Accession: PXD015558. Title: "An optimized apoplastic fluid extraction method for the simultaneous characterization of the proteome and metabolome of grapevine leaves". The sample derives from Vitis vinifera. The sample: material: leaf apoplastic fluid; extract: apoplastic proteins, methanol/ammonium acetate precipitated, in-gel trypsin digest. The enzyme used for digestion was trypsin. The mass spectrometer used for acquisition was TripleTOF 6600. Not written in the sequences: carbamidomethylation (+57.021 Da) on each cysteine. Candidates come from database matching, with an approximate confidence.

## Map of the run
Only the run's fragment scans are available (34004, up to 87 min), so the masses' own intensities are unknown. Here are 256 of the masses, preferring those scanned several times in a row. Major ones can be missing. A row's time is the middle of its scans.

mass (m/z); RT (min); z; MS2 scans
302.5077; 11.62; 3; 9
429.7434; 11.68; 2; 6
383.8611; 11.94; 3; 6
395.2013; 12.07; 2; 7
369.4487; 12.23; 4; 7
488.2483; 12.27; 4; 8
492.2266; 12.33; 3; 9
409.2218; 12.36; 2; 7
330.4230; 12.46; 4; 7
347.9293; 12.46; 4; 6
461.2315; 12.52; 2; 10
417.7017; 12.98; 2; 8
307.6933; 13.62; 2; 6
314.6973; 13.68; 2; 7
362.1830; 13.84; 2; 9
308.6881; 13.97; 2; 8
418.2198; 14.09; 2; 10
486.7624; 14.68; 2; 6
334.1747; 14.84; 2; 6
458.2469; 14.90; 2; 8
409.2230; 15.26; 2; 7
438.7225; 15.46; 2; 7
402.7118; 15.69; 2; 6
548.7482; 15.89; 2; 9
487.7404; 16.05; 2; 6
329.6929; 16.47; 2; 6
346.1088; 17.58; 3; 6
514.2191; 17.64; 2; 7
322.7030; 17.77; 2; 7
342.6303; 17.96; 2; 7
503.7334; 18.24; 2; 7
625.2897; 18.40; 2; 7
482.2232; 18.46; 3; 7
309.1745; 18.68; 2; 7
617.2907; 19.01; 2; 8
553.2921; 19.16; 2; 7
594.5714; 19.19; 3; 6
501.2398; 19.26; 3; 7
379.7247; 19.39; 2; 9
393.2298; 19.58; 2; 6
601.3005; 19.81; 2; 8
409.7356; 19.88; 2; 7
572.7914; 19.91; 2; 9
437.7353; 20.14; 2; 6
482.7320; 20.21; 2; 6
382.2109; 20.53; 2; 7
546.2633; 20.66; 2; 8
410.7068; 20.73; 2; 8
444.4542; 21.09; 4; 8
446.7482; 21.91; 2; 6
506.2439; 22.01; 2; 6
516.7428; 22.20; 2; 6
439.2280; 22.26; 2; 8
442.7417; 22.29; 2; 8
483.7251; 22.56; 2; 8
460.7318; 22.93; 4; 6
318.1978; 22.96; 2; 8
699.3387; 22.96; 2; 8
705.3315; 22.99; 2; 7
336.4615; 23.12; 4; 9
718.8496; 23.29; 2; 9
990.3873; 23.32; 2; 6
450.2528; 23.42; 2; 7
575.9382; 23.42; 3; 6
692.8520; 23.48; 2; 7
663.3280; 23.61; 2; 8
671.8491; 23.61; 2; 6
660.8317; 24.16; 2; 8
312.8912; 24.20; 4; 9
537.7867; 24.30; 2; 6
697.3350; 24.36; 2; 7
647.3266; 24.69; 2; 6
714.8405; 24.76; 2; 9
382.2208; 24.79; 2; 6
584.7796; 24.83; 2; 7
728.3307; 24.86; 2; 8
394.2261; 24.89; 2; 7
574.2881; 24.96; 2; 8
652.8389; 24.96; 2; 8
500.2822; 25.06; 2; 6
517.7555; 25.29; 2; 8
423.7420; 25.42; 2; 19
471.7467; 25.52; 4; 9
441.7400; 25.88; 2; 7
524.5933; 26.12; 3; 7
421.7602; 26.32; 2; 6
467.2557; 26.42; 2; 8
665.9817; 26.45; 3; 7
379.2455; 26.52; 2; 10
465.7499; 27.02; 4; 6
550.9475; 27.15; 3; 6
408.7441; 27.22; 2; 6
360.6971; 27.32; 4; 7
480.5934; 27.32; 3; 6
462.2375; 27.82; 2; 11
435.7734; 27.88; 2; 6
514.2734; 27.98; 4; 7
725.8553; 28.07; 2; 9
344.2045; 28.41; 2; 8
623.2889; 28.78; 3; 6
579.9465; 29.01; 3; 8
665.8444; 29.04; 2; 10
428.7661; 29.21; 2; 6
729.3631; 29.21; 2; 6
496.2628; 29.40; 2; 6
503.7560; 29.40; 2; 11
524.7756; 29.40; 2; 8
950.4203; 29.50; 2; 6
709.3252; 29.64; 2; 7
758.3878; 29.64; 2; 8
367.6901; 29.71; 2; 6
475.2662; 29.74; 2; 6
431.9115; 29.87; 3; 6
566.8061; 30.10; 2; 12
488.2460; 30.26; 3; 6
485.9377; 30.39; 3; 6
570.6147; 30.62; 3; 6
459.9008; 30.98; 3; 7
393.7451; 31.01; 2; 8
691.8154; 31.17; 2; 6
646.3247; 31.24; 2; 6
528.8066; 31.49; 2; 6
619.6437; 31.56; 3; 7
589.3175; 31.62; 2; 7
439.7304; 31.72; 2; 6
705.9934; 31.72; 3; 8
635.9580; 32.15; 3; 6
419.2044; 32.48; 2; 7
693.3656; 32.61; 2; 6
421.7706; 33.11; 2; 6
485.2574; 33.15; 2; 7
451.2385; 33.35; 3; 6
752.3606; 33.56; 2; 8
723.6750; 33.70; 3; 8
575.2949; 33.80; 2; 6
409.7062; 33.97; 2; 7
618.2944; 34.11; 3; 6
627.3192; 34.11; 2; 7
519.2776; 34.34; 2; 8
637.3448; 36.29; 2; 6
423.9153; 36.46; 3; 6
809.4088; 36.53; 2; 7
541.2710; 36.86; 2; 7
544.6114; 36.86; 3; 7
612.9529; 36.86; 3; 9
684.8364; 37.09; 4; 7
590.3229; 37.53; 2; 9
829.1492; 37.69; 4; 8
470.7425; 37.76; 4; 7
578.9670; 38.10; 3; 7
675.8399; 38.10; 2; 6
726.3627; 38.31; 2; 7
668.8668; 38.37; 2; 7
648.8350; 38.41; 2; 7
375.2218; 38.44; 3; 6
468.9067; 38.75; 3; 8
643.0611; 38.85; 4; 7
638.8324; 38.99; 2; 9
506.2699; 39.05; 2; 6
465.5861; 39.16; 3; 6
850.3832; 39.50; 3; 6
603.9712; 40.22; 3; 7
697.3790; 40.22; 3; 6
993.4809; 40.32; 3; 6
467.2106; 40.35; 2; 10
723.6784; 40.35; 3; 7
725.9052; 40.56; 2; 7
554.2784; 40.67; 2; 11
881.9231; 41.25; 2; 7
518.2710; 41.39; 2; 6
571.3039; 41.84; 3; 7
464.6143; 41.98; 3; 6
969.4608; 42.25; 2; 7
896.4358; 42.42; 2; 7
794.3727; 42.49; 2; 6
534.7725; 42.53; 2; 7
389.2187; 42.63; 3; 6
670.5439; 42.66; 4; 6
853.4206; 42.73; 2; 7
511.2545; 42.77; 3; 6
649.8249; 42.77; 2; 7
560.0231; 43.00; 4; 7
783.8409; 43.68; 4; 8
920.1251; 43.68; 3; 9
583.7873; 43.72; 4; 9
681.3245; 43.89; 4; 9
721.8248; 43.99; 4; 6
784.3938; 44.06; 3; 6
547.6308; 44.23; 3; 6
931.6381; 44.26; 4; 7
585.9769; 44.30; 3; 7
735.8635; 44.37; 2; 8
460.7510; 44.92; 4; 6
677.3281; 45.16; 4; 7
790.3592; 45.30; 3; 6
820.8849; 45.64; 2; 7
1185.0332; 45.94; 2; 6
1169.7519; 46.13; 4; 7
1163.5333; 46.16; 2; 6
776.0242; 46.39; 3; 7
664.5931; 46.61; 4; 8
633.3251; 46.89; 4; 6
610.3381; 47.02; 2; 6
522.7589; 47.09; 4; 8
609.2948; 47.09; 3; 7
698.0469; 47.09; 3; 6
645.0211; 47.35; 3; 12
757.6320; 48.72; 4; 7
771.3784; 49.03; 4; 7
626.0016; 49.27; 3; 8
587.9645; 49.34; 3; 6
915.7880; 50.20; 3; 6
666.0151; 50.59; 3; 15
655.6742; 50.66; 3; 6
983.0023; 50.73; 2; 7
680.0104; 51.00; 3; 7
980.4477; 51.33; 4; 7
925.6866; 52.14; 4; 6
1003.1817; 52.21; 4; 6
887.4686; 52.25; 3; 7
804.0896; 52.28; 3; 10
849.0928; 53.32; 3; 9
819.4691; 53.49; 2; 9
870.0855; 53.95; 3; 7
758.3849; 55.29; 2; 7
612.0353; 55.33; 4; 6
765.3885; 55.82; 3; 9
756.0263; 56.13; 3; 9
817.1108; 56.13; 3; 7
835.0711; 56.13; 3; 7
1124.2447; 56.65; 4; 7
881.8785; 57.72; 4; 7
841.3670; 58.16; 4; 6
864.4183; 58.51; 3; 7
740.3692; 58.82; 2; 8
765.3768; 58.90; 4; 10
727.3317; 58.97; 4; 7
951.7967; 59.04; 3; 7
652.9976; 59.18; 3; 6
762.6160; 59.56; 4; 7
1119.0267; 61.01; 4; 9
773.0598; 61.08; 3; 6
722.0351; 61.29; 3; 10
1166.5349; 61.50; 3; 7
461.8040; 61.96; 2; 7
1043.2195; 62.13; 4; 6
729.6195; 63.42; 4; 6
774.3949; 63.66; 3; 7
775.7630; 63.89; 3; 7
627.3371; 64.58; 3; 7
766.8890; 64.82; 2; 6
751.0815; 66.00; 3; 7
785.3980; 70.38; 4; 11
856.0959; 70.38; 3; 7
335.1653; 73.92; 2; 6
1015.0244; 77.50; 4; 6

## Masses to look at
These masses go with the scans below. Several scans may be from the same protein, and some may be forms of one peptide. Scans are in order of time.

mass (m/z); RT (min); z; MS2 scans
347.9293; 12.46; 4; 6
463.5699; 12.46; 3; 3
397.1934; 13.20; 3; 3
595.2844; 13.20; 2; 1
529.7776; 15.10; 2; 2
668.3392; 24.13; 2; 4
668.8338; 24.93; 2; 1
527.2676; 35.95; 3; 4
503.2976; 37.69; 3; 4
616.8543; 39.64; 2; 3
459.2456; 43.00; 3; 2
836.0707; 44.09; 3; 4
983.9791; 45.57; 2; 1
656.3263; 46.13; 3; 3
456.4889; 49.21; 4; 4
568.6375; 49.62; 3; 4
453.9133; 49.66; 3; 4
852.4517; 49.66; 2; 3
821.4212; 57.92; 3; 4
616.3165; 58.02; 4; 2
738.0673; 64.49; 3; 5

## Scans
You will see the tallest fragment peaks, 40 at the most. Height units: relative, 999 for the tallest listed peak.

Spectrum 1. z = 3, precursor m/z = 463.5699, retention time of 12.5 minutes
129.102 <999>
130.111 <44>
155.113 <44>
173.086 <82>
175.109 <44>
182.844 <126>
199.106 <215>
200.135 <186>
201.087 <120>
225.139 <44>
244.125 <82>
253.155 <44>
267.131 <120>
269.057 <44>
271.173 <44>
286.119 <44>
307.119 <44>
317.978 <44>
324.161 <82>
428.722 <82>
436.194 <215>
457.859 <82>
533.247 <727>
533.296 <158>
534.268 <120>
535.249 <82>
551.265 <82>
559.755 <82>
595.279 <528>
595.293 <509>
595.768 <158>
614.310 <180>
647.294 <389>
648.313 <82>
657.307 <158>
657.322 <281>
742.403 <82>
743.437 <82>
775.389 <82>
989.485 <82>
Interpretation: AKAEVDKNPTCR
Estimated confidence: high
From: Peroxidase (VitviT2T_010913, A0ABY9C964)
Fragment assignments: 533.247: y4, 595.279: y10²⁺, 647.294: y5, 199.106: int PT, 436.194: y3, 200.135: b2, 614.310: b6, 201.087: int AE, 267.131: y4²⁺, 244.125: int DK, 324.161: y5²⁺, 428.722: b8²⁺, 551.265: y9-NH3²⁺, 559.755: y9²⁺, 742.403: b7, 775.389: y6, 989.485: y8, 253.155: b3-H2O, 271.173: b3

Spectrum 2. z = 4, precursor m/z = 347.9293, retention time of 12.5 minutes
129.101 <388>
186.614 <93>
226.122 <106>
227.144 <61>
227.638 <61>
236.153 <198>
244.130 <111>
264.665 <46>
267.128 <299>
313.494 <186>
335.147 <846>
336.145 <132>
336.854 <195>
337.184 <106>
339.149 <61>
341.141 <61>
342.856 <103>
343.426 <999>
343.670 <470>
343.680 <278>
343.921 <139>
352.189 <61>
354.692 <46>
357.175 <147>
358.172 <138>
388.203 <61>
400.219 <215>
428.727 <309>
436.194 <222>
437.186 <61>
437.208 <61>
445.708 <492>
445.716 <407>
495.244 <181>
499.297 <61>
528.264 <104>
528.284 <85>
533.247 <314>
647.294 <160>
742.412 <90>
Same neutral mass as scan 1, at another charge and at about the same time. Shared peaks include that scan's b7, b8²⁺, y3, y4, y4²⁺ and y5.
Interpretation: AKAEVDKNPTCR
Estimated confidence: high
From: Peroxidase (VitviT2T_010913, A0ABY9C964)
Fragment assignments: 343.426: precursor-H2O⁴⁺, 335.147: y2, 445.708: y7²⁺, 343.670: precursor-NH3⁴⁺, 533.247: y4, 428.727: b8²⁺, 267.128: y4²⁺, 343.680: precursor-H2O⁴⁺ iso1, 436.194: y3, 400.219: b4, 495.244: y8²⁺, 647.294: y5, 343.921: precursor-NH3⁴⁺ iso1, 358.172: int DKN, 336.145: y2 iso1, 244.130: int DK, 742.412: b7, 352.189: b10³⁺, 388.203: y6²⁺, 437.208: y7-NH3²⁺, 499.297: b5

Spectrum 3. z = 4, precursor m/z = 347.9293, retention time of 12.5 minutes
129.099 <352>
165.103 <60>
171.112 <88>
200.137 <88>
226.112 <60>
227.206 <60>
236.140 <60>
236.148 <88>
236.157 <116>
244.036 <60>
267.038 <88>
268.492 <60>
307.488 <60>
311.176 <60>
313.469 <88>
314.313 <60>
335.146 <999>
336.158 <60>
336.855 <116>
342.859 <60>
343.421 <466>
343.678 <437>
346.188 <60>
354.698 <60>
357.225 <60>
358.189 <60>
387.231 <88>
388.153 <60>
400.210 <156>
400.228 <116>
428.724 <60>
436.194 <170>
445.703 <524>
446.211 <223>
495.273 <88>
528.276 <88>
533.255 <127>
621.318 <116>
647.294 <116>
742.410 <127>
Same precursor as scan 2 and at about the same time. The peaks in common include that scan's b4, b7, b8²⁺, y2, y3, y4, y5 and y7²⁺.
Interpretation: AKAEVDKNPTCR
Estimated confidence: high
From: Peroxidase (VitviT2T_010913, A0ABY9C964)
Fragment assignments: 335.146: y2, 445.703: y7²⁺, 343.421: precursor-H2O⁴⁺, 343.678: precursor-NH3⁴⁺, 446.211: y7²⁺ iso1, 436.194: y3, 533.255: y4, 742.410: b7, 400.228: b4, 647.294: y5, 200.137: b2, 428.724: b8²⁺

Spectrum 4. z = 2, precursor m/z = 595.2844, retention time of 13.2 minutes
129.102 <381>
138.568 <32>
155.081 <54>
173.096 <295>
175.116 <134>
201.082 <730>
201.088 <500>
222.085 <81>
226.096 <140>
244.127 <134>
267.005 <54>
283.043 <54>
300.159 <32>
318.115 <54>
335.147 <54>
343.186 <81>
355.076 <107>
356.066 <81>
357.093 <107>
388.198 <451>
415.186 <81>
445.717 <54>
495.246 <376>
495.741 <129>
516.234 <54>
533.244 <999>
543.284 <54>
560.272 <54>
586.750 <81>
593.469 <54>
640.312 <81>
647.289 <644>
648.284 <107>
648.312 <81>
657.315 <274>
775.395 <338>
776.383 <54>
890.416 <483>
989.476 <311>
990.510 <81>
Against scan 1, this peptide measures about 199.13 Da lighter. The peaks in common include scan 1's y4, y5, y6 and y8. Shifted by that mass: that scan's b6 to 415.186 (b4 here).
Interpretation: AEVDKNPTCR
Estimated confidence: high
From: Peroxidase (VitviT2T_010913, A0ABY9C964)
Fragment assignments: 533.244: y4, 647.289: y5, 201.088: b2, 890.416: y7, 388.198: y6²⁺, 495.246: y8²⁺, 775.395: y6, 989.476: y8, 173.096: a2, 657.315: b6, 175.116: y1, 244.127: int DK, 495.741: y8²⁺ iso1, 648.284: y5 iso1, 415.186: b4, 586.750: precursor-NH3²⁺, 640.312: b6-NH3, 318.115: y2-NH3, 335.147: y2, 445.717: y7²⁺, 516.234: y4-NH3, 543.284: b5, 300.159: b3

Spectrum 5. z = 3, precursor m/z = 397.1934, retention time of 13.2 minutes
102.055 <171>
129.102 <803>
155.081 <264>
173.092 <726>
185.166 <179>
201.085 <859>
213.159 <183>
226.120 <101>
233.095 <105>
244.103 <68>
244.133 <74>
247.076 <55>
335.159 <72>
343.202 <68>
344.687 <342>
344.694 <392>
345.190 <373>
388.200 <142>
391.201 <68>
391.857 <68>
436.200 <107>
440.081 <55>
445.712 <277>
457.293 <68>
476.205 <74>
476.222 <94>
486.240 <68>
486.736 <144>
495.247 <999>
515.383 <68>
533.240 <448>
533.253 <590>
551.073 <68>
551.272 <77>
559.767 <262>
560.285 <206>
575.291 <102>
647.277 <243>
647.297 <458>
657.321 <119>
The same neutral mass as scan 4, at another charge and at about the same time. The peaks in common include scan 4's b2, b6, y4, y5, y6²⁺, y7²⁺ and y8²⁺.
Interpretation: AEVDKNPTCR
Estimated confidence: high
From: Peroxidase (VitviT2T_010913, A0ABY9C964)
Fragment assignments: 495.247: y8²⁺, 201.085: b2, 173.092: a2, 533.253: y4, 647.297: y5, 445.712: y7²⁺, 559.767: y9²⁺, 102.055: Imm-E, 486.736: y8-NH3²⁺, 388.200: y6²⁺, 657.321: b6, 436.200: y3, 244.133: int DK, 343.202: int VDK, 486.240: y8-H2O²⁺

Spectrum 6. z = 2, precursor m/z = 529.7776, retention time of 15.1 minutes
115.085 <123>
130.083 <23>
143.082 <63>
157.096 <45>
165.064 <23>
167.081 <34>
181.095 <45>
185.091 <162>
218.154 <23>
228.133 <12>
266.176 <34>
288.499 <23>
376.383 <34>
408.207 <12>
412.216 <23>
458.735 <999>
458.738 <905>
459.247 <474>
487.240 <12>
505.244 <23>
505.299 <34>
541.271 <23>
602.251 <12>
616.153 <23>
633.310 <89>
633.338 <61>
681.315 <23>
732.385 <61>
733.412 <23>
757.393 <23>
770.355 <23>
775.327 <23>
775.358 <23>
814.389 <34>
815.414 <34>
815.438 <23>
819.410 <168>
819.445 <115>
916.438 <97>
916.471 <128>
Interpretation: AAPSVQESAAK
Estimated confidence: high
From: Alpha-N-acetylglucosaminidase (VIT_13s0064g00370, F6HBD1)
Fragment assignments: 458.738: y9²⁺, 459.247: y9²⁺ iso1, 819.410: y8, 916.471: y9, 115.085: a2, 633.310: y6, 143.082: b2, 732.385: y7, 130.083: y1-NH3, 218.154: y2, 412.216: int PSVQ, 505.244: y5, 770.355: b8, 408.207: b5-H2O, 487.240: y5-H2O

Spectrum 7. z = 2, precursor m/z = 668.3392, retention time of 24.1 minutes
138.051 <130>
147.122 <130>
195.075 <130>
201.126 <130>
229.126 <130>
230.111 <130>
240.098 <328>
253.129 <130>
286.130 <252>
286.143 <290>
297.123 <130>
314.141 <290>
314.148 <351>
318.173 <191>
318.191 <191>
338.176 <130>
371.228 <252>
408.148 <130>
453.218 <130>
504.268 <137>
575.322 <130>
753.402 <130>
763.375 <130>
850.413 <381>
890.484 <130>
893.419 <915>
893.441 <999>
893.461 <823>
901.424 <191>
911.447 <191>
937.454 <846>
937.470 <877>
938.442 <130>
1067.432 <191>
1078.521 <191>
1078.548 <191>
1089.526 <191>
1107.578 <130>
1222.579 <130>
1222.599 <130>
Interpretation: LDGLSSTSASVNGK
Estimated confidence: high
From: Peroxidase (VitviT2T_010913, A0ABY9C964)
Fragment assignments: 937.454: y10, 850.413: y9, 286.143: b3, 318.173: y3, 901.424: b10-H2O, 1089.526: y12-H2O, 504.268: y5, 201.126: a2, 229.126: b2, 575.322: y6, 763.375: y8, 938.442: y10 iso1, 1107.578: y12, 1222.599: y13

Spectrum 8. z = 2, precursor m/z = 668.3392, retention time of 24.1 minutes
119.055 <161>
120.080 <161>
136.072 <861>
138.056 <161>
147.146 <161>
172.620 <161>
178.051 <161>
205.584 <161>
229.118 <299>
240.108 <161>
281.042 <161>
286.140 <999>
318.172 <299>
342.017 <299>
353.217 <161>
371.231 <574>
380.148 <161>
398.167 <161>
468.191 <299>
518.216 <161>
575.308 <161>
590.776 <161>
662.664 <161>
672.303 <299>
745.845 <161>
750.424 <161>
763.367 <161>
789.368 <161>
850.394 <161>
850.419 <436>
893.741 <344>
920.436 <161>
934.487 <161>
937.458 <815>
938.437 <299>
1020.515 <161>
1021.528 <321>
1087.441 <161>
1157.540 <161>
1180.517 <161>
Same precursor as scan 7 and at about the same time. The peaks in common include scan 7's b3, y3, y6, y8, y9 and y10.
Interpretation: LDGLSSTSASVNGK
Estimated confidence: high
From: Peroxidase (VitviT2T_010913, A0ABY9C964)
Fragment assignments: 286.140: b3, 937.458: y10, 850.419: y9, 229.118: b2, 318.172: y3, 575.308: y6, 763.367: y8, 920.436: y10-NH3

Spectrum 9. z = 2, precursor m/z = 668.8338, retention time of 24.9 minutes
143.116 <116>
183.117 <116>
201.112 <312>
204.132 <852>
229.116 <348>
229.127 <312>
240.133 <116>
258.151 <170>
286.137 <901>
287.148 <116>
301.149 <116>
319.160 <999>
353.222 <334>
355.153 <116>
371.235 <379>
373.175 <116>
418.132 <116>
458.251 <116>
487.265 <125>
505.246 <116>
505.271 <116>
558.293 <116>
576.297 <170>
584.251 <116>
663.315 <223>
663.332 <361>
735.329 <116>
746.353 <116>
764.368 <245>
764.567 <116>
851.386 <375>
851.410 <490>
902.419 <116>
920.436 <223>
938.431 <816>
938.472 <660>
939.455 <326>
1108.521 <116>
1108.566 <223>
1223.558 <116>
Relative to scan 7, this peptide measures about 0.99 Da heavier. Shared peaks include that scan's b3. Moved by the same mass: that scan's y3 to 319.160, y5 to 505.271, y6 to 576.297, y8 to 764.368, y9 to 851.410.
Interpretation: LDGLSSTSASVN[Deamidated]GK
Estimated confidence: high
From: Peroxidase (VitviT2T_010913, A0ABY9C964)
Fragment assignments: 319.160: y3, 286.137: b3, 204.132: y2, 938.431: y10, 851.410: y9, 663.332: y7, 229.116: b2, 764.368: y8, 920.436: y10-H2O, 1108.566: y12, 258.151: a3, 576.297: y6, 487.265: y5-H2O, 301.149: y3-H2O, 373.175: int DGLS, 505.271: y5, 558.293: y6-H2O, 746.353: y8-H2O, 1223.558: y13

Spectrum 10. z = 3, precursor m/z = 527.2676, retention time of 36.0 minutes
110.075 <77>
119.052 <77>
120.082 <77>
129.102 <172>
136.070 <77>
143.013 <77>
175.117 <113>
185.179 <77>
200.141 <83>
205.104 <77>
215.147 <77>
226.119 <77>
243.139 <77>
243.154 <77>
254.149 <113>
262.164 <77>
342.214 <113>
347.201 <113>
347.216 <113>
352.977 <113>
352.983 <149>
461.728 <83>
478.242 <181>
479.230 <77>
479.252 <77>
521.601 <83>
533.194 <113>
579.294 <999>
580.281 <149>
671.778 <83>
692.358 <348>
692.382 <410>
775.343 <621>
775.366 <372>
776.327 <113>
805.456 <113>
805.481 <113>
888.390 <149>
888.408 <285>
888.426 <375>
Interpretation: NKVSCADILTMATR
Estimated confidence: high
From: Peroxidase (VitviT2T_010913, A0ABY9C964)
Fragment assignments: 579.294: y5, 775.343: b7, 692.382: y6, 888.426: b8, 478.242: y4, 175.117: y1, 342.214: b3, 347.201: y3, 805.456: y7, 521.601: precursor-NH3³⁺, 215.147: a2, 226.119: b2-NH3, 243.139: b2, 479.252: y4 iso1

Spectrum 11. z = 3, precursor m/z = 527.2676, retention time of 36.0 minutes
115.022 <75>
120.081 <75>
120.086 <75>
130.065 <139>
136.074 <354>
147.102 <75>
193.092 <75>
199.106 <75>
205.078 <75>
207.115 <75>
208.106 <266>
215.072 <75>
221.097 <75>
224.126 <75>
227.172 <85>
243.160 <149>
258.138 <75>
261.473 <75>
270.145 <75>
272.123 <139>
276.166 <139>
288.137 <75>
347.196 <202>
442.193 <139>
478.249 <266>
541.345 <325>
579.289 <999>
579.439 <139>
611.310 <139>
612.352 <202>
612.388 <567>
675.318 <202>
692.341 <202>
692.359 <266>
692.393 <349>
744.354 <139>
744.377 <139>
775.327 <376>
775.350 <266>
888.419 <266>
Same precursor as scan 10 and at about the same time. Shared peaks include scan 10's b7, b8, y3, y4, y5 and y6.
Interpretation: NKVSCADILTMATR
Estimated confidence: fairly high
From: Peroxidase (VitviT2T_010913, A0ABY9C964)
Fragment assignments: 579.289: y5, 692.393: y6, 478.249: y4, 775.350: b7, 888.419: b8, 347.196: y3, 276.166: y2

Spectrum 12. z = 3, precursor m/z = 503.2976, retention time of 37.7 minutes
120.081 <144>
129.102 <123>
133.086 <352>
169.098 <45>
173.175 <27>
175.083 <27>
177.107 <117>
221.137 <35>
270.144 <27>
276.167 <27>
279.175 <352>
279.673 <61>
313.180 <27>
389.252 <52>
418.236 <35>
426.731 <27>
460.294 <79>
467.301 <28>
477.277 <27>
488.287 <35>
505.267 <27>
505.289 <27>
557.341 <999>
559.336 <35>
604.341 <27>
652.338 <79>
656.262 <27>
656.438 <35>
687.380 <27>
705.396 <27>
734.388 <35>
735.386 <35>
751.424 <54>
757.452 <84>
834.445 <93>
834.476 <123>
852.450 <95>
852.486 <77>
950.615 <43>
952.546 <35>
Interpretation: FKQTFVTVPATLR
Estimated confidence: fairly high
From: Peroxidase (VitviT2T_010913, A0ABY9C964)
Fragment assignments: 557.341: y5, 279.175: y5²⁺, 120.081: Imm-F, 852.450: b7, 834.445: b7-H2O, 757.452: y7, 460.294: y4, 652.338: b5, 279.673: y5²⁺ iso1, 751.424: b6, 389.252: y3, 169.098: int PA, 418.236: b7-NH3²⁺, 734.388: b6-NH3, 270.144: int PAT, 276.167: b2, 426.731: b7²⁺, 477.277: a4, 505.267: b4

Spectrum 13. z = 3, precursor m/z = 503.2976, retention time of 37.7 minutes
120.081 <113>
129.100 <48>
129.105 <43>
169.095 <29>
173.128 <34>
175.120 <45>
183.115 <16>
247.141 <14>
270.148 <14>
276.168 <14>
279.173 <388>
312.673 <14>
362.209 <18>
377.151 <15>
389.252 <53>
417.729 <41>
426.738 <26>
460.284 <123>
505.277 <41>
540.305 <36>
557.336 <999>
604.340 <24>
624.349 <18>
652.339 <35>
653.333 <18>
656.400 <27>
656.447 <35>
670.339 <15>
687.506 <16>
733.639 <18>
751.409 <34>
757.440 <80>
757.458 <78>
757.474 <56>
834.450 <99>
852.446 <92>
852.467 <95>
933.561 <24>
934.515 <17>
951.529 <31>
The same precursor as scan 12 and at about the same time. Shared peaks include scan 12's b6, b7, b7²⁺, y3, y4, y5, y5²⁺ and y7.
Interpretation: FKQTFVTVPATLR
Estimated confidence: fairly high
From: Peroxidase (VitviT2T_010913, A0ABY9C964)
Fragment assignments: 557.336: y5, 279.173: y5²⁺, 460.284: y4, 120.081: Imm-F, 834.450: b7-H2O, 852.467: b7, 757.458: y7, 389.252: y3, 175.120: y1, 417.729: b7-H2O²⁺, 505.277: b4, 540.305: y5-NH3, 652.339: b5, 751.409: b6, 951.529: b8, 169.095: int PA, 656.400: y6, 426.738: b7²⁺, 624.349: a5, 653.333: b5 iso1, 934.515: b8-NH3, 247.141: int FV, 270.148: int PAT, 276.168: b2

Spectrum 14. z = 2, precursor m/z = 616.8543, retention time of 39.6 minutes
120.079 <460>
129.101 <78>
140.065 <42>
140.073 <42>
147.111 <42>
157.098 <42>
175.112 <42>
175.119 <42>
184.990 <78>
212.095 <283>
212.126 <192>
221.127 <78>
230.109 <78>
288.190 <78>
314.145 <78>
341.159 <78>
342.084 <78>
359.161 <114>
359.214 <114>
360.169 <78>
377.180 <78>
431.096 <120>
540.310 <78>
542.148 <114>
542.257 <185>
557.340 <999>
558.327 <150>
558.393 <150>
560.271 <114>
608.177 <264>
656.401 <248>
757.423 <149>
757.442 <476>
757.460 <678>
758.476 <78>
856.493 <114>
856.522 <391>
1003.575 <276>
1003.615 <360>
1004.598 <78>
Against scan 13, the neutral mass is about 275.18 Da lighter. Shared peaks include that scan's y1, y5, y6 and y7.
Interpretation: QTFVTVPATLR
Estimated confidence: high
From: Peroxidase (VitviT2T_010913, A0ABY9C964)
Fragment assignments: 557.340: y5, 757.460: y7, 120.079: Imm-F, 856.522: y8, 212.095: b2-H2O, 1003.575: y9, 656.401: y6, 359.161: b3-H2O, 560.271: b5-NH3, 230.109: b2, 360.169: b3-NH3, 377.180: b3, 540.310: y5-NH3, 758.476: y7 iso1, 175.119: y1

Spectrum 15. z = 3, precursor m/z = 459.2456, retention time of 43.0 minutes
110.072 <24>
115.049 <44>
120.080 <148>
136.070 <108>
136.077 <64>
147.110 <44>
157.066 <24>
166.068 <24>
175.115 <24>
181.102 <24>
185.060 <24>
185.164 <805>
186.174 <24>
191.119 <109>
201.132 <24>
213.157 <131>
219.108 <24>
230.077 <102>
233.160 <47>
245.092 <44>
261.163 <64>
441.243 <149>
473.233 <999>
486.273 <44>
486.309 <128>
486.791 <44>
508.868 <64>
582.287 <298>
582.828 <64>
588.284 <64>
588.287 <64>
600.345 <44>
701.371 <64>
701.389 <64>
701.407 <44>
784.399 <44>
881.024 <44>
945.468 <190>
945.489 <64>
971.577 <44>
Interpretation: VIFAPM[Oxidation]LEFHR
Estimated confidence: high
From: glucan endo-1,3-beta-D-glucosidase (VIT_13s0019g01180, F6HNY2)
Fragment assignments: 473.233: y7²⁺, 185.164: a2, 582.287: y9²⁺, 945.468: y7, 120.080: Imm-F, 213.157: b2, 191.119: int FA-CO, 261.163: int IF, 588.287: y4, 701.371: y5, 233.160: int IF-CO, 245.092: int PM[Oxidation], 784.399: y6-CH4SO, 110.072: Imm-H, 175.115: y1, 219.108: int FA

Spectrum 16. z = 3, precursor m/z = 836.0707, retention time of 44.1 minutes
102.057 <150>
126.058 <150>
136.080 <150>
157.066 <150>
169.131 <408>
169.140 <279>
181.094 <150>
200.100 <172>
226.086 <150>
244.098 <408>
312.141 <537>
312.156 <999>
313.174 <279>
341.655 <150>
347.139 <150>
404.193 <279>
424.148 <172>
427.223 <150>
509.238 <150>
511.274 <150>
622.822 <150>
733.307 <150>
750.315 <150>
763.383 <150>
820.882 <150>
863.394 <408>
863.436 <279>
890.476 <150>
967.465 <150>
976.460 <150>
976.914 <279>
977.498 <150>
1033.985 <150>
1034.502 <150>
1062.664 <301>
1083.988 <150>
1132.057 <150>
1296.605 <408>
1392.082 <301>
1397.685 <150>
Interpretation: ENPVDPTLDKTYAAQLQSMCPK
Estimated confidence: high
From: Peroxidase (VitviT2T_010913, A0ABY9C964)
Fragment assignments: 312.156: int PVD, 244.098: b2, 863.394: y7, 1296.605: y11, 404.193: y3, 102.057: a1, 226.086: b2-H2O, 347.139: int QSM, 733.307: y6-NH3, 750.315: y6, 763.383: y13²⁺, 820.882: y14²⁺, 967.465: y17-H2O²⁺, 976.460: y17²⁺, 977.498: b18-H2O²⁺, 1033.985: y18²⁺, 1034.502: y18²⁺ iso1, 1132.057: b20²⁺, 1397.685: y12

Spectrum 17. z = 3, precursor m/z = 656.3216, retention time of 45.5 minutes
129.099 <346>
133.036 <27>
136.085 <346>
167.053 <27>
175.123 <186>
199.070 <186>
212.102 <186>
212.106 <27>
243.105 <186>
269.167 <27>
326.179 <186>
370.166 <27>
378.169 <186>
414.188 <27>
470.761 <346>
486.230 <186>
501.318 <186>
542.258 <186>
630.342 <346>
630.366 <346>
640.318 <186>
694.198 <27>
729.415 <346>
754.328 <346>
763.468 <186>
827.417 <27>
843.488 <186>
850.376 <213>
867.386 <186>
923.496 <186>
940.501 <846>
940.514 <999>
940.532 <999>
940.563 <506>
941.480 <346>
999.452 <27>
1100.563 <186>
Interpretation: QNYYANICPNVENIVR
Estimated confidence: high
From: Peroxidase (VitviT2T_010913, A0ABY9C964)
Fragment assignments: 940.514: y8, 470.761: y8²⁺, 630.366: y5, 729.415: y6, 754.328: b6, 850.376: b7-NH3, 175.123: y1, 243.105: b2, 378.169: a3, 501.318: y4, 542.258: y9-NH3²⁺, 843.488: y7, 867.386: b7, 923.496: y8-NH3, 1100.563: y9, 212.106: int PN

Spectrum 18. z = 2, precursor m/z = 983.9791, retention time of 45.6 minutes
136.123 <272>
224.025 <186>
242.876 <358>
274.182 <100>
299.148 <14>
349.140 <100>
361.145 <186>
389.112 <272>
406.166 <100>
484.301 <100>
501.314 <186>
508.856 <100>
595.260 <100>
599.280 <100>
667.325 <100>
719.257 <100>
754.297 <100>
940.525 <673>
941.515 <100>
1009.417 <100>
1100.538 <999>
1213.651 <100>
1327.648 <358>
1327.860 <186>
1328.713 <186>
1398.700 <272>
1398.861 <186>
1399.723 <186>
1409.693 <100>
Same neutral mass as scan 17, in a different charge state and at about the same time. The peaks in common include scan 17's y4, y8 and y9.
Interpretation: QNYYANICPNVENIVR
Estimated confidence: high
From: Peroxidase (VitviT2T_010913, A0ABY9C964)
Fragment assignments: 1100.538: y9, 940.525: y8, 1327.648: y11, 1398.700: y12, 501.314: y4, 1399.723: y12 iso1, 274.182: y2, 406.166: b3, 484.301: y4-NH3, 667.325: int PNVENI, 754.297: b6, 941.515: y8 iso1, 1009.417: b8-H2O, 1213.651: y10

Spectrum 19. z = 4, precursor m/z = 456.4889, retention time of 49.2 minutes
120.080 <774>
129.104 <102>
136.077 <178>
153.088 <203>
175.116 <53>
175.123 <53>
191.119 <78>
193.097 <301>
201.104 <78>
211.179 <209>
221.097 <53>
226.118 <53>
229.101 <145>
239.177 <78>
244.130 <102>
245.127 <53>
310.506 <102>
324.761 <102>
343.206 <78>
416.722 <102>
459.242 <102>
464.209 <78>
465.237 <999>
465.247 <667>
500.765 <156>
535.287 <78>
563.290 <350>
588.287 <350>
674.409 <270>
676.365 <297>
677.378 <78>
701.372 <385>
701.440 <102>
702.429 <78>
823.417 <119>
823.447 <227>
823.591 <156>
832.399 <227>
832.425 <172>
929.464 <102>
Against scan 15, this peptide measures about 447.21 Da heavier. The peaks in common include scan 15's y1, y4 and y5.
Interpretation: GYDKVIFAPMLEFHR
Estimated confidence: high
From: glucan endo-1,3-beta-D-glucosidase (VIT_13s0019g01180, F6HNY2)
Fragment assignments: 465.237: y7²⁺, 120.080: Imm-F, 701.372: y5, 563.290: b5, 588.287: y4, 193.097: a2, 676.365: b6, 823.447: b7, 136.077: Imm-Y, 832.425: y6, 500.765: y8²⁺, 229.101: int PM, 244.130: int DK, 416.722: y6²⁺, 459.242: y3, 929.464: y7, 201.104: int PM-CO, 464.209: b4, 535.287: a5, 677.378: b6 iso1, 175.116: y1, 221.097: b2, 245.127: int ML

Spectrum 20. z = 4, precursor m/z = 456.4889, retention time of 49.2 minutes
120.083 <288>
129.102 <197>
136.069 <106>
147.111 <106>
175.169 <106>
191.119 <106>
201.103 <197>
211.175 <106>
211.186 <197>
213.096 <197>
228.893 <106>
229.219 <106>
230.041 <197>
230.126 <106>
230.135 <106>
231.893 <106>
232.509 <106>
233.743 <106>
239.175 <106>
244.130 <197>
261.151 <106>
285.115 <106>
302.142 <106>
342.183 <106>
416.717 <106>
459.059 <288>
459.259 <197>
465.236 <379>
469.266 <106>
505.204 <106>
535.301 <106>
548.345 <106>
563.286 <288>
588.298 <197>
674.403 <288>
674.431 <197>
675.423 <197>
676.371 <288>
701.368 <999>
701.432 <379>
Same precursor as scan 19 and at about the same time. Shared peaks include that scan's b5, b6, y4, y5, y6²⁺ and y7²⁺.
Interpretation: GYDKVIFAPMLEFHR
Estimated confidence: high
From: glucan endo-1,3-beta-D-glucosidase (VIT_13s0019g01180, F6HNY2)
Fragment assignments: 701.368: y5, 465.236: y7²⁺, 120.083: Imm-F, 563.286: b5, 676.371: b6, 459.259: y3, 588.298: y4, 230.126: y3²⁺, 342.183: y5-H2O²⁺, 416.717: y6²⁺

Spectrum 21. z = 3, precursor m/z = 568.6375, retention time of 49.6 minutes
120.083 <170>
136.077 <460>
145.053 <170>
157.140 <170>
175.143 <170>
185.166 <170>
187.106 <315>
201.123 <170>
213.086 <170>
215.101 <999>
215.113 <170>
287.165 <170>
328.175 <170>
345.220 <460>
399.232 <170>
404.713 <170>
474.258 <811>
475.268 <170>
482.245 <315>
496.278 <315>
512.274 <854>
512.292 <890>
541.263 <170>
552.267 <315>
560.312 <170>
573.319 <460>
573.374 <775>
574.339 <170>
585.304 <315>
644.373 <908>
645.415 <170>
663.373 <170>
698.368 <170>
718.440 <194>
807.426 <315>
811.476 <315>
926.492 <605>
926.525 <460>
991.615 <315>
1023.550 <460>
Interpretation: DVIALSGGPSYAVELGR
Estimated confidence: high
From: Peroxidase (VitviT2T_010913, A0ABY9C964)
Fragment assignments: 215.101: b2, 644.373: y6, 512.292: b5, 474.258: y4, 136.077: Imm-Y, 345.220: y3, 573.319: y5, 187.106: a2, 496.278: y9²⁺, 807.426: y7, 201.123: int LS, 215.113: y2-NH3, 287.165: y5²⁺, 328.175: b3, 399.232: b4, 475.268: y4 iso1
Apparently also in the isolation window: IPDLIYQFK, charge 2, m/z 568.82; its peaks: 585.304: y4, 698.368: y5, 926.492: y7, 1023.550: y8

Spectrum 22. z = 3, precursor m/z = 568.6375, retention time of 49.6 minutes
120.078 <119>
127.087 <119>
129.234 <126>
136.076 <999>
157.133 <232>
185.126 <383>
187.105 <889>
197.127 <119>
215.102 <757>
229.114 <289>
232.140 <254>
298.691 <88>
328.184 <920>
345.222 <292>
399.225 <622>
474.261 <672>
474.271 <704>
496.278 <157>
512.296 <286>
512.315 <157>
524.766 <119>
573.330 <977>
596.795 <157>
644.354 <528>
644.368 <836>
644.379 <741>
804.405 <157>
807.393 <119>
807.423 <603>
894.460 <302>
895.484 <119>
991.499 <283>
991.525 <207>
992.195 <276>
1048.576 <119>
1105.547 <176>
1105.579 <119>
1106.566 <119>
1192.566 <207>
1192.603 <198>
The same precursor as scan 21 and at about the same time. The peaks in common include that scan's b2, b3, b4, y3, y5, y6, y7 and y9²⁺.
Interpretation: DVIALSGGPSYAVELGR
Estimated confidence: high
From: Peroxidase (VitviT2T_010913, A0ABY9C964)
Fragment assignments: 136.076: Imm-Y, 573.330: y5, 328.184: b3, 187.105: a2, 644.368: y6, 215.102: b2, 474.271: y4, 399.225: b4, 807.423: y7, 644.354: y13-H2O²⁺, 185.126: int IA, 894.460: y8, 345.222: y3, 229.114: int VE, 232.140: y2, 157.133: int IA-CO, 991.525: y9, 1192.603: y12, 496.278: y9²⁺, 512.315: b5, 596.795: y12²⁺, 524.766: y10²⁺, 1048.576: y10, 1105.579: y11, 1106.566: y11 iso1

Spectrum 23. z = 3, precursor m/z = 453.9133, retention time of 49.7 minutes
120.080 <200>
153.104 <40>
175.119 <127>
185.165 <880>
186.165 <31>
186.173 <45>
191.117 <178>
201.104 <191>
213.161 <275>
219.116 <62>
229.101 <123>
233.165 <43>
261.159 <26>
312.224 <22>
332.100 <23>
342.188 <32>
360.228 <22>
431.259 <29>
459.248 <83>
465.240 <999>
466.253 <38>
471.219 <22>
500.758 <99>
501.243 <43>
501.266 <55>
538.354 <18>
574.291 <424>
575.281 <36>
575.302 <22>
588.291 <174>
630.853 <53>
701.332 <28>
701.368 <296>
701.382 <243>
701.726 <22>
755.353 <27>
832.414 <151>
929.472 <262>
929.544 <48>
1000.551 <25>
Relative to scan 15, the neutral mass is about 16.00 Da lighter. Recurring here: scan 15's b2, y1, y4 and y5. Shifted by that mass, divided by the ion's charge: scan 15's y7 to 929.472, y7²⁺ to 465.240, y9²⁺ to 574.291.
Interpretation: VIFAPMLEFHR
Estimated confidence: high
From: glucan endo-1,3-beta-D-glucosidase (VIT_13s0019g01180, F6HNY2)
Fragment assignments: 465.240: y7²⁺, 185.165: a2, 574.291: y9²⁺, 701.368: y5, 213.161: b2, 929.472: y7, 120.080: Imm-F, 201.104: int PM-CO, 191.117: int FA-CO, 588.291: y4, 832.414: y6, 175.119: y1, 229.101: int PM, 500.758: y8²⁺, 459.248: y3, 219.116: int FA, 501.266: y8²⁺ iso1, 186.173: a2 iso1, 233.165: int IF-CO, 342.188: y5-H2O²⁺, 186.165: a2 iso1, 755.353: int PMLEFH, 261.159: int IF, 360.228: b3

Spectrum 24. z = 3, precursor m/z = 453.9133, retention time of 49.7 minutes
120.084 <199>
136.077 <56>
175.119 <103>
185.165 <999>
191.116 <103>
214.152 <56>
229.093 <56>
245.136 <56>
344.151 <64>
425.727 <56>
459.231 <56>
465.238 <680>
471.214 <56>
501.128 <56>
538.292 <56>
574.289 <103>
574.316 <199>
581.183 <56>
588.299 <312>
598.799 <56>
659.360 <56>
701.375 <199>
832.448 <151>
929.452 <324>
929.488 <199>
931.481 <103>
Same precursor as scan 23 and at about the same time. The peaks in common include that scan's y1, y4, y5, y7²⁺ and y9²⁺.
Interpretation: VIFAPMLEFHR
Estimated confidence: high
From: glucan endo-1,3-beta-D-glucosidase (VIT_13s0019g01180, F6HNY2)
Fragment assignments: 185.165: a2, 465.238: y7²⁺, 588.299: y4, 701.375: y5, 175.119: y1, 574.289: y9²⁺, 245.136: int ML, 659.360: b6

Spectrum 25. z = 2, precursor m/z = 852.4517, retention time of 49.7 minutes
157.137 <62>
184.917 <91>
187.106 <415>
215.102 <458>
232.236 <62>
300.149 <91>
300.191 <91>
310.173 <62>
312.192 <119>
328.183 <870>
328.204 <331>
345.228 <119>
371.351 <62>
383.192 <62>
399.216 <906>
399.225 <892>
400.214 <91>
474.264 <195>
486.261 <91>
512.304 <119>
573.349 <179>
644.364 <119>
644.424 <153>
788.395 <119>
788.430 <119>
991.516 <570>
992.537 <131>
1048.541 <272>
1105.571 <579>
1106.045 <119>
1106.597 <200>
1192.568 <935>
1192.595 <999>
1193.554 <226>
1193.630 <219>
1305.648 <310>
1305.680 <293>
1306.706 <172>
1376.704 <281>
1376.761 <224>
Same neutral mass as scan 21, in a different charge state and at about the same time. Shared peaks include scan 21's b2, b3, b4, b5, y3, y4 and y6.
Interpretation: DVIALSGGPSYAVELGR
Estimated confidence: high
From: Peroxidase (VitviT2T_010913, A0ABY9C964)
Fragment assignments: 1192.595: y12, 399.225: b4, 328.183: b3, 1105.571: y11, 991.516: y9, 215.102: b2, 187.106: a2, 328.204: y3-NH3, 1305.680: y13, 1376.704: y14, 1048.541: y10, 474.264: y4, 573.349: y5, 345.228: y3, 512.304: b5, 644.364: y6, 300.149: int AVE, 300.191: a3, 310.173: b3-H2O

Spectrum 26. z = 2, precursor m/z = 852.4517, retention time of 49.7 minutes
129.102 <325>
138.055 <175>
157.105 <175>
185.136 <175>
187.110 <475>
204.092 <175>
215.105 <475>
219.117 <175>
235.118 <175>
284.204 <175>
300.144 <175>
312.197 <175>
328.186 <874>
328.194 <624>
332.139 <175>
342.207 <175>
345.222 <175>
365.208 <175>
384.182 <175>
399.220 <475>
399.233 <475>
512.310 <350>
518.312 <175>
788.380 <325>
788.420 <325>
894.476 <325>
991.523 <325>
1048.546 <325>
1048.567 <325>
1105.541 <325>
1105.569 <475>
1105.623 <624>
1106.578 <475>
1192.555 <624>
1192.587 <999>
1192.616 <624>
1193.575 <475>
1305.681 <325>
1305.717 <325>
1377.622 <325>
The same precursor as scan 25 and at about the same time. Recurring here: that scan's b4, b5, y3, y9, y10, y11, y12 and y13.
Interpretation: DVIALSGGPSYAVELGR
Estimated confidence: high
From: Peroxidase (VitviT2T_010913, A0ABY9C964)
Fragment assignments: 1192.587: y12, 328.186: b3, 328.194: y3-NH3, 187.110: a2, 215.105: b2, 399.220: b4, 1105.569: y11, 1106.578: y11 iso1, 1193.575: y12 iso1, 512.310: b5, 894.476: y8, 991.523: y9, 1048.546: y10, 1305.681: y13, 157.105: y1-H2O, 342.207: int VEL, 345.222: y3

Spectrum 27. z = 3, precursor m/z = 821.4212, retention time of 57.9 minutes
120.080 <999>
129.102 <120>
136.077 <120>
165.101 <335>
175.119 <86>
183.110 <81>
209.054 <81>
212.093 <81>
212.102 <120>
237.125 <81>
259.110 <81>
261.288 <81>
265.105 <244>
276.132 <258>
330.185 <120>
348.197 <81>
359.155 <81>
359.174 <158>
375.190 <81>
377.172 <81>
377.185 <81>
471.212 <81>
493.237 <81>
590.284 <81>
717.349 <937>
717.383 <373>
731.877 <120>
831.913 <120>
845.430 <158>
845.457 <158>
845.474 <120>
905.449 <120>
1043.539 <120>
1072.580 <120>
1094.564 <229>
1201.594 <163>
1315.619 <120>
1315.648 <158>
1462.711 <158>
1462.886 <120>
Interpretation: FQTYLFSLFNENLKPGSTAER
Estimated confidence: high
From: glucan endo-1,3-beta-D-glucosidase (VIT_13s0019g01180, F6HNY2)
Fragment assignments: 120.080: Imm-F, 717.349: y7, 276.132: b2, 1201.594: y11, 359.174: y7²⁺, 845.457: y8, 1315.648: y12, 1462.711: y13, 136.077: Imm-Y, 731.877: y13²⁺, 831.913: y15²⁺, 905.449: y16²⁺, 1043.539: y18²⁺, 1072.580: y10, 175.119: y1, 259.110: b2-NH3, 375.190: y3, 377.185: b3, 471.212: int NENL

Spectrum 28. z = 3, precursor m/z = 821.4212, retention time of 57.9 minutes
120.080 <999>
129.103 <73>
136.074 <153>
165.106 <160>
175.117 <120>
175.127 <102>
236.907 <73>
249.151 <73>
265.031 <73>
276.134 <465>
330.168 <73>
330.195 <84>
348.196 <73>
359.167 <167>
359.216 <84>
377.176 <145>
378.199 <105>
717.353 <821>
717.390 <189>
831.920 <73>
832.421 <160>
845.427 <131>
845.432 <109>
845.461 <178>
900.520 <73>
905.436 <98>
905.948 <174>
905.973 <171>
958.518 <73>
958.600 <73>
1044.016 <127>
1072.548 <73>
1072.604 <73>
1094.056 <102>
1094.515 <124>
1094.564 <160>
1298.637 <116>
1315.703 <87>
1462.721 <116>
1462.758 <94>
Same precursor as scan 27 and at about the same time. The peaks in common include that scan's b3, y1, y7, y7²⁺, y8, y13, y15²⁺ and y16²⁺.
Interpretation: FQTYLFSLFNENLKPGSTAER
Estimated confidence: high
From: glucan endo-1,3-beta-D-glucosidase (VIT_13s0019g01180, F6HNY2)
Fragment assignments: 120.080: Imm-F, 717.353: y7, 276.134: b2, 845.461: y8, 905.948: y16²⁺ iso1, 359.167: y7²⁺, 1094.564: y19²⁺ iso1, 136.074: Imm-Y, 377.176: b3, 175.117: y1, 1298.637: y12-NH3, 1462.721: y13, 378.199: int TYL, 1094.056: y19²⁺, 905.436: y16²⁺, 1315.703: y12, 831.920: y15²⁺, 958.518: y9, 1072.548: y10

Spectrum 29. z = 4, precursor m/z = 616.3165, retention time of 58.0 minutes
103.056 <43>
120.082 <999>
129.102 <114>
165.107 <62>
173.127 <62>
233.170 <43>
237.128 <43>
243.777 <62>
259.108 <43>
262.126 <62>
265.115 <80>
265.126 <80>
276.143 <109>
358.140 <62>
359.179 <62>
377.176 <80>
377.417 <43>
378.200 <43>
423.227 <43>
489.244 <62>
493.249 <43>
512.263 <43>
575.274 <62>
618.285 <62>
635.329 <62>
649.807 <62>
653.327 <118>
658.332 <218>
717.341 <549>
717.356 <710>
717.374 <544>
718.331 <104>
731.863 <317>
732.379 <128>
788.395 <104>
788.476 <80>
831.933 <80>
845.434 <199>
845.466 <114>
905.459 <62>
Same neutral mass as scan 27, in a different charge state and at about the same time. Recurring here: that scan's b3, y7, y7²⁺, y13²⁺, y15²⁺ and y16²⁺.
Interpretation: FQTYLFSLFNENLKPGSTAER
Estimated confidence: fairly high
From: glucan endo-1,3-beta-D-glucosidase (VIT_13s0019g01180, F6HNY2)
Fragment assignments: 120.082: Imm-F, 717.356: y7, 731.863: y13²⁺, 658.332: y12²⁺, 845.434: y8, 653.327: b5, 276.143: b2, 788.395: y14²⁺, 265.115: int TY, 377.176: b3, 831.933: y15²⁺, 358.140: int NEN, 359.179: y7²⁺, 635.329: b5-H2O, 649.807: y12-NH3²⁺, 905.459: y16²⁺, 259.108: b2-NH3, 378.200: int TYL, 423.227: y8²⁺

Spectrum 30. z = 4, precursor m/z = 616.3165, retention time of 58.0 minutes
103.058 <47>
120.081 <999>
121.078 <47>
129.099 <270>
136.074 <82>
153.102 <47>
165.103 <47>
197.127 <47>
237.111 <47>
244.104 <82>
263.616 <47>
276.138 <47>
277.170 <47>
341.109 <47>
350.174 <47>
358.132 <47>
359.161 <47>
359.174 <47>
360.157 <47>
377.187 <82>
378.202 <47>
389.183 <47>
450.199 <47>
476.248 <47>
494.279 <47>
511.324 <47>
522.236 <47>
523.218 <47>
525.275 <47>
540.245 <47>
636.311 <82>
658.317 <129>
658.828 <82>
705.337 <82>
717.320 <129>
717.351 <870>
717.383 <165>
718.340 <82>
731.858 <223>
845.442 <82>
The same precursor as scan 29 and at about the same time. Recurring here: that scan's b2, y7, y7²⁺, y8, y12²⁺ and y13²⁺.
Interpretation: FQTYLFSLFNENLKPGSTAER
Estimated confidence: fairly high
From: glucan endo-1,3-beta-D-glucosidase (VIT_13s0019g01180, F6HNY2)
Fragment assignments: 120.081: Imm-F, 717.351: y7, 731.858: y13²⁺, 658.317: y12²⁺, 136.074: Imm-Y, 377.187: b3, 636.311: b5-NH3, 658.828: y12²⁺ iso1, 845.442: y8, 276.138: b2, 350.174: y7-H2O²⁺, 358.132: int NEN, 359.174: y7²⁺, 360.157: b3-NH3, 378.202: int TYL, 476.248: y4, 522.236: b4-H2O, 523.218: b4-NH3, 525.275: int TYLF, 540.245: b4

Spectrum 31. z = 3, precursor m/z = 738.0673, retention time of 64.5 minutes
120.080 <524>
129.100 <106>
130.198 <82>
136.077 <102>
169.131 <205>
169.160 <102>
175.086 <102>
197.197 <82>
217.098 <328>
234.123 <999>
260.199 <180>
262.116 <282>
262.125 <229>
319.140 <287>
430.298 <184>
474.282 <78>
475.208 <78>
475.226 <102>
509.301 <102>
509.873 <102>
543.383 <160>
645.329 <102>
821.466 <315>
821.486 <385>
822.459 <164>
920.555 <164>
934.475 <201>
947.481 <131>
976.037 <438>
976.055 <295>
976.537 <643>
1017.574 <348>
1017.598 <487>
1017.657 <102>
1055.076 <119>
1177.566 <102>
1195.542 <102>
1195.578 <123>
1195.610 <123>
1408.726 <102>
Interpretation: NFGLFRPDFTPVYDIGILK
Estimated confidence: high
From: glucan endo-1,3-beta-D-glucosidase (VIT_13s0019g01180, F6HNY2)
Fragment assignments: 234.123: a2, 976.537: y17²⁺ iso1, 120.080: Imm-F, 1017.598: y9, 976.037: y17²⁺, 821.486: y7, 319.140: b3, 262.116: b2, 430.298: y4, 260.199: y2, 920.555: y8, 543.383: y5, 947.481: b8, 1195.578: b10, 129.100: y1-H2O, 136.077: Imm-Y, 509.301: y9²⁺, 645.329: int PVYDIG, 1177.566: b10-H2O, 474.282: int GLFR

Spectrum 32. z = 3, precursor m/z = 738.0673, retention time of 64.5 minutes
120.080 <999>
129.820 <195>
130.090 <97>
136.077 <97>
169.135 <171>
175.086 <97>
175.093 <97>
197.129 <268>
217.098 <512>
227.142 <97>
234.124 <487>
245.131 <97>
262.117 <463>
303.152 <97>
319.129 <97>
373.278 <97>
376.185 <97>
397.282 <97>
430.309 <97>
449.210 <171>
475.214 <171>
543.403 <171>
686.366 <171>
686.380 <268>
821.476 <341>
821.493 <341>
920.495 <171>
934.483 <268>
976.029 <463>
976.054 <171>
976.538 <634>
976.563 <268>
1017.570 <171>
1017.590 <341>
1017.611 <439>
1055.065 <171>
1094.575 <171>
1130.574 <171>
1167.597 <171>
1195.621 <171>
Same precursor as scan 31 and at about the same time. The peaks in common include scan 31's b2, y4, y7, y9 and y17²⁺.
Interpretation: NFGLFRPDFTPVYDIGILK
Estimated confidence: fairly high
From: glucan endo-1,3-beta-D-glucosidase (VIT_13s0019g01180, F6HNY2)
Fragment assignments: 120.080: Imm-F, 976.538: y17²⁺ iso1, 234.124: a2, 262.117: b2, 976.029: y17²⁺, 821.476: y7, 1017.590: y9, 197.129: int PV, 169.135: int PV-CO, 475.214: int PVYD, 543.403: y5, 1094.575: b9, 1167.597: a10, 1195.621: b10, 130.090: y1-NH3, 136.077: Imm-Y, 319.129: b3, 373.278: y3, 397.282: int IGIL, 430.309: y4

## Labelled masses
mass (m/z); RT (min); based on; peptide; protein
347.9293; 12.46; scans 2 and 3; AKAEVDKNPTCR; Peroxidase (A0ABY9C964)
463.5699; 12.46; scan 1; AKAEVDKNPTCR; Peroxidase (A0ABY9C964)
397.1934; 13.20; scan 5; AEVDKNPTCR; Peroxidase (A0ABY9C964)
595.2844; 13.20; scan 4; AEVDKNPTCR; Peroxidase (A0ABY9C964)
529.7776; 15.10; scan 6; AAPSVQESAAK; Alpha-N-acetylglucosaminidase (F6HBD1)
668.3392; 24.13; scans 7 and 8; LDGLSSTSASVNGK; Peroxidase (A0ABY9C964)
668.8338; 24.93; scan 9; LDGLSSTSASVN[Deamidated]GK; Peroxidase (A0ABY9C964)
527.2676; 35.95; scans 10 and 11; NKVSCADILTMATR; Peroxidase (A0ABY9C964)
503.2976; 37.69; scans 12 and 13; FKQTFVTVPATLR; Peroxidase (A0ABY9C964)
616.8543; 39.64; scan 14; QTFVTVPATLR; Peroxidase (A0ABY9C964)
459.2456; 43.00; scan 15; VIFAPM[Oxidation]LEFHR; glucan endo-1,3-beta-D-glucosidase (F6HNY2)
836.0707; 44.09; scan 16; ENPVDPTLDKTYAAQLQSMCPK; Peroxidase (A0ABY9C964)
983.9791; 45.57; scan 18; QNYYANICPNVENIVR; Peroxidase (A0ABY9C964)
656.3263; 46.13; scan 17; QNYYANICPNVENIVR; Peroxidase (A0ABY9C964)
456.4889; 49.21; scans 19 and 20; GYDKVIFAPMLEFHR; glucan endo-1,3-beta-D-glucosidase (F6HNY2)
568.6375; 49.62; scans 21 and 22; DVIALSGGPSYAVELGR; Peroxidase (A0ABY9C964)
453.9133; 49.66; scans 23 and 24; VIFAPMLEFHR; glucan endo-1,3-beta-D-glucosidase (F6HNY2)
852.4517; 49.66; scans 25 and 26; DVIALSGGPSYAVELGR; Peroxidase (A0ABY9C964)
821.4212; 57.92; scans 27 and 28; FQTYLFSLFNENLKPGSTAER; glucan endo-1,3-beta-D-glucosidase (F6HNY2)
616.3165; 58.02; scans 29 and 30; FQTYLFSLFNENLKPGSTAER; glucan endo-1,3-beta-D-glucosidase (F6HNY2)
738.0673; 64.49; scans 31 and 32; NFGLFRPDFTPVYDIGILK; glucan endo-1,3-beta-D-glucosidase (F6HNY2)

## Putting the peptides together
- Scans 1, 2, 3, 4, 5, 7, 8, 9, 10, 11, 12, 13, 14, 16, 17, 18, 21, 22, 25 and 26: 9 peptides of Peroxidase (VitviT2T_010913, A0ABY9C964). These scans cover residues 31-46, 53-65, 111-167 and 219-240 of its 331 residues.
- Scans 15, 19, 20, 23, 24, 27, 28, 29, 30, 31 and 32: 4 peptides of glucan endo-1,3-beta-D-glucosidase (VIT_13s0019g01180, F6HNY2). These scans cover residues 178-192 and 306-345 of its 447 residues.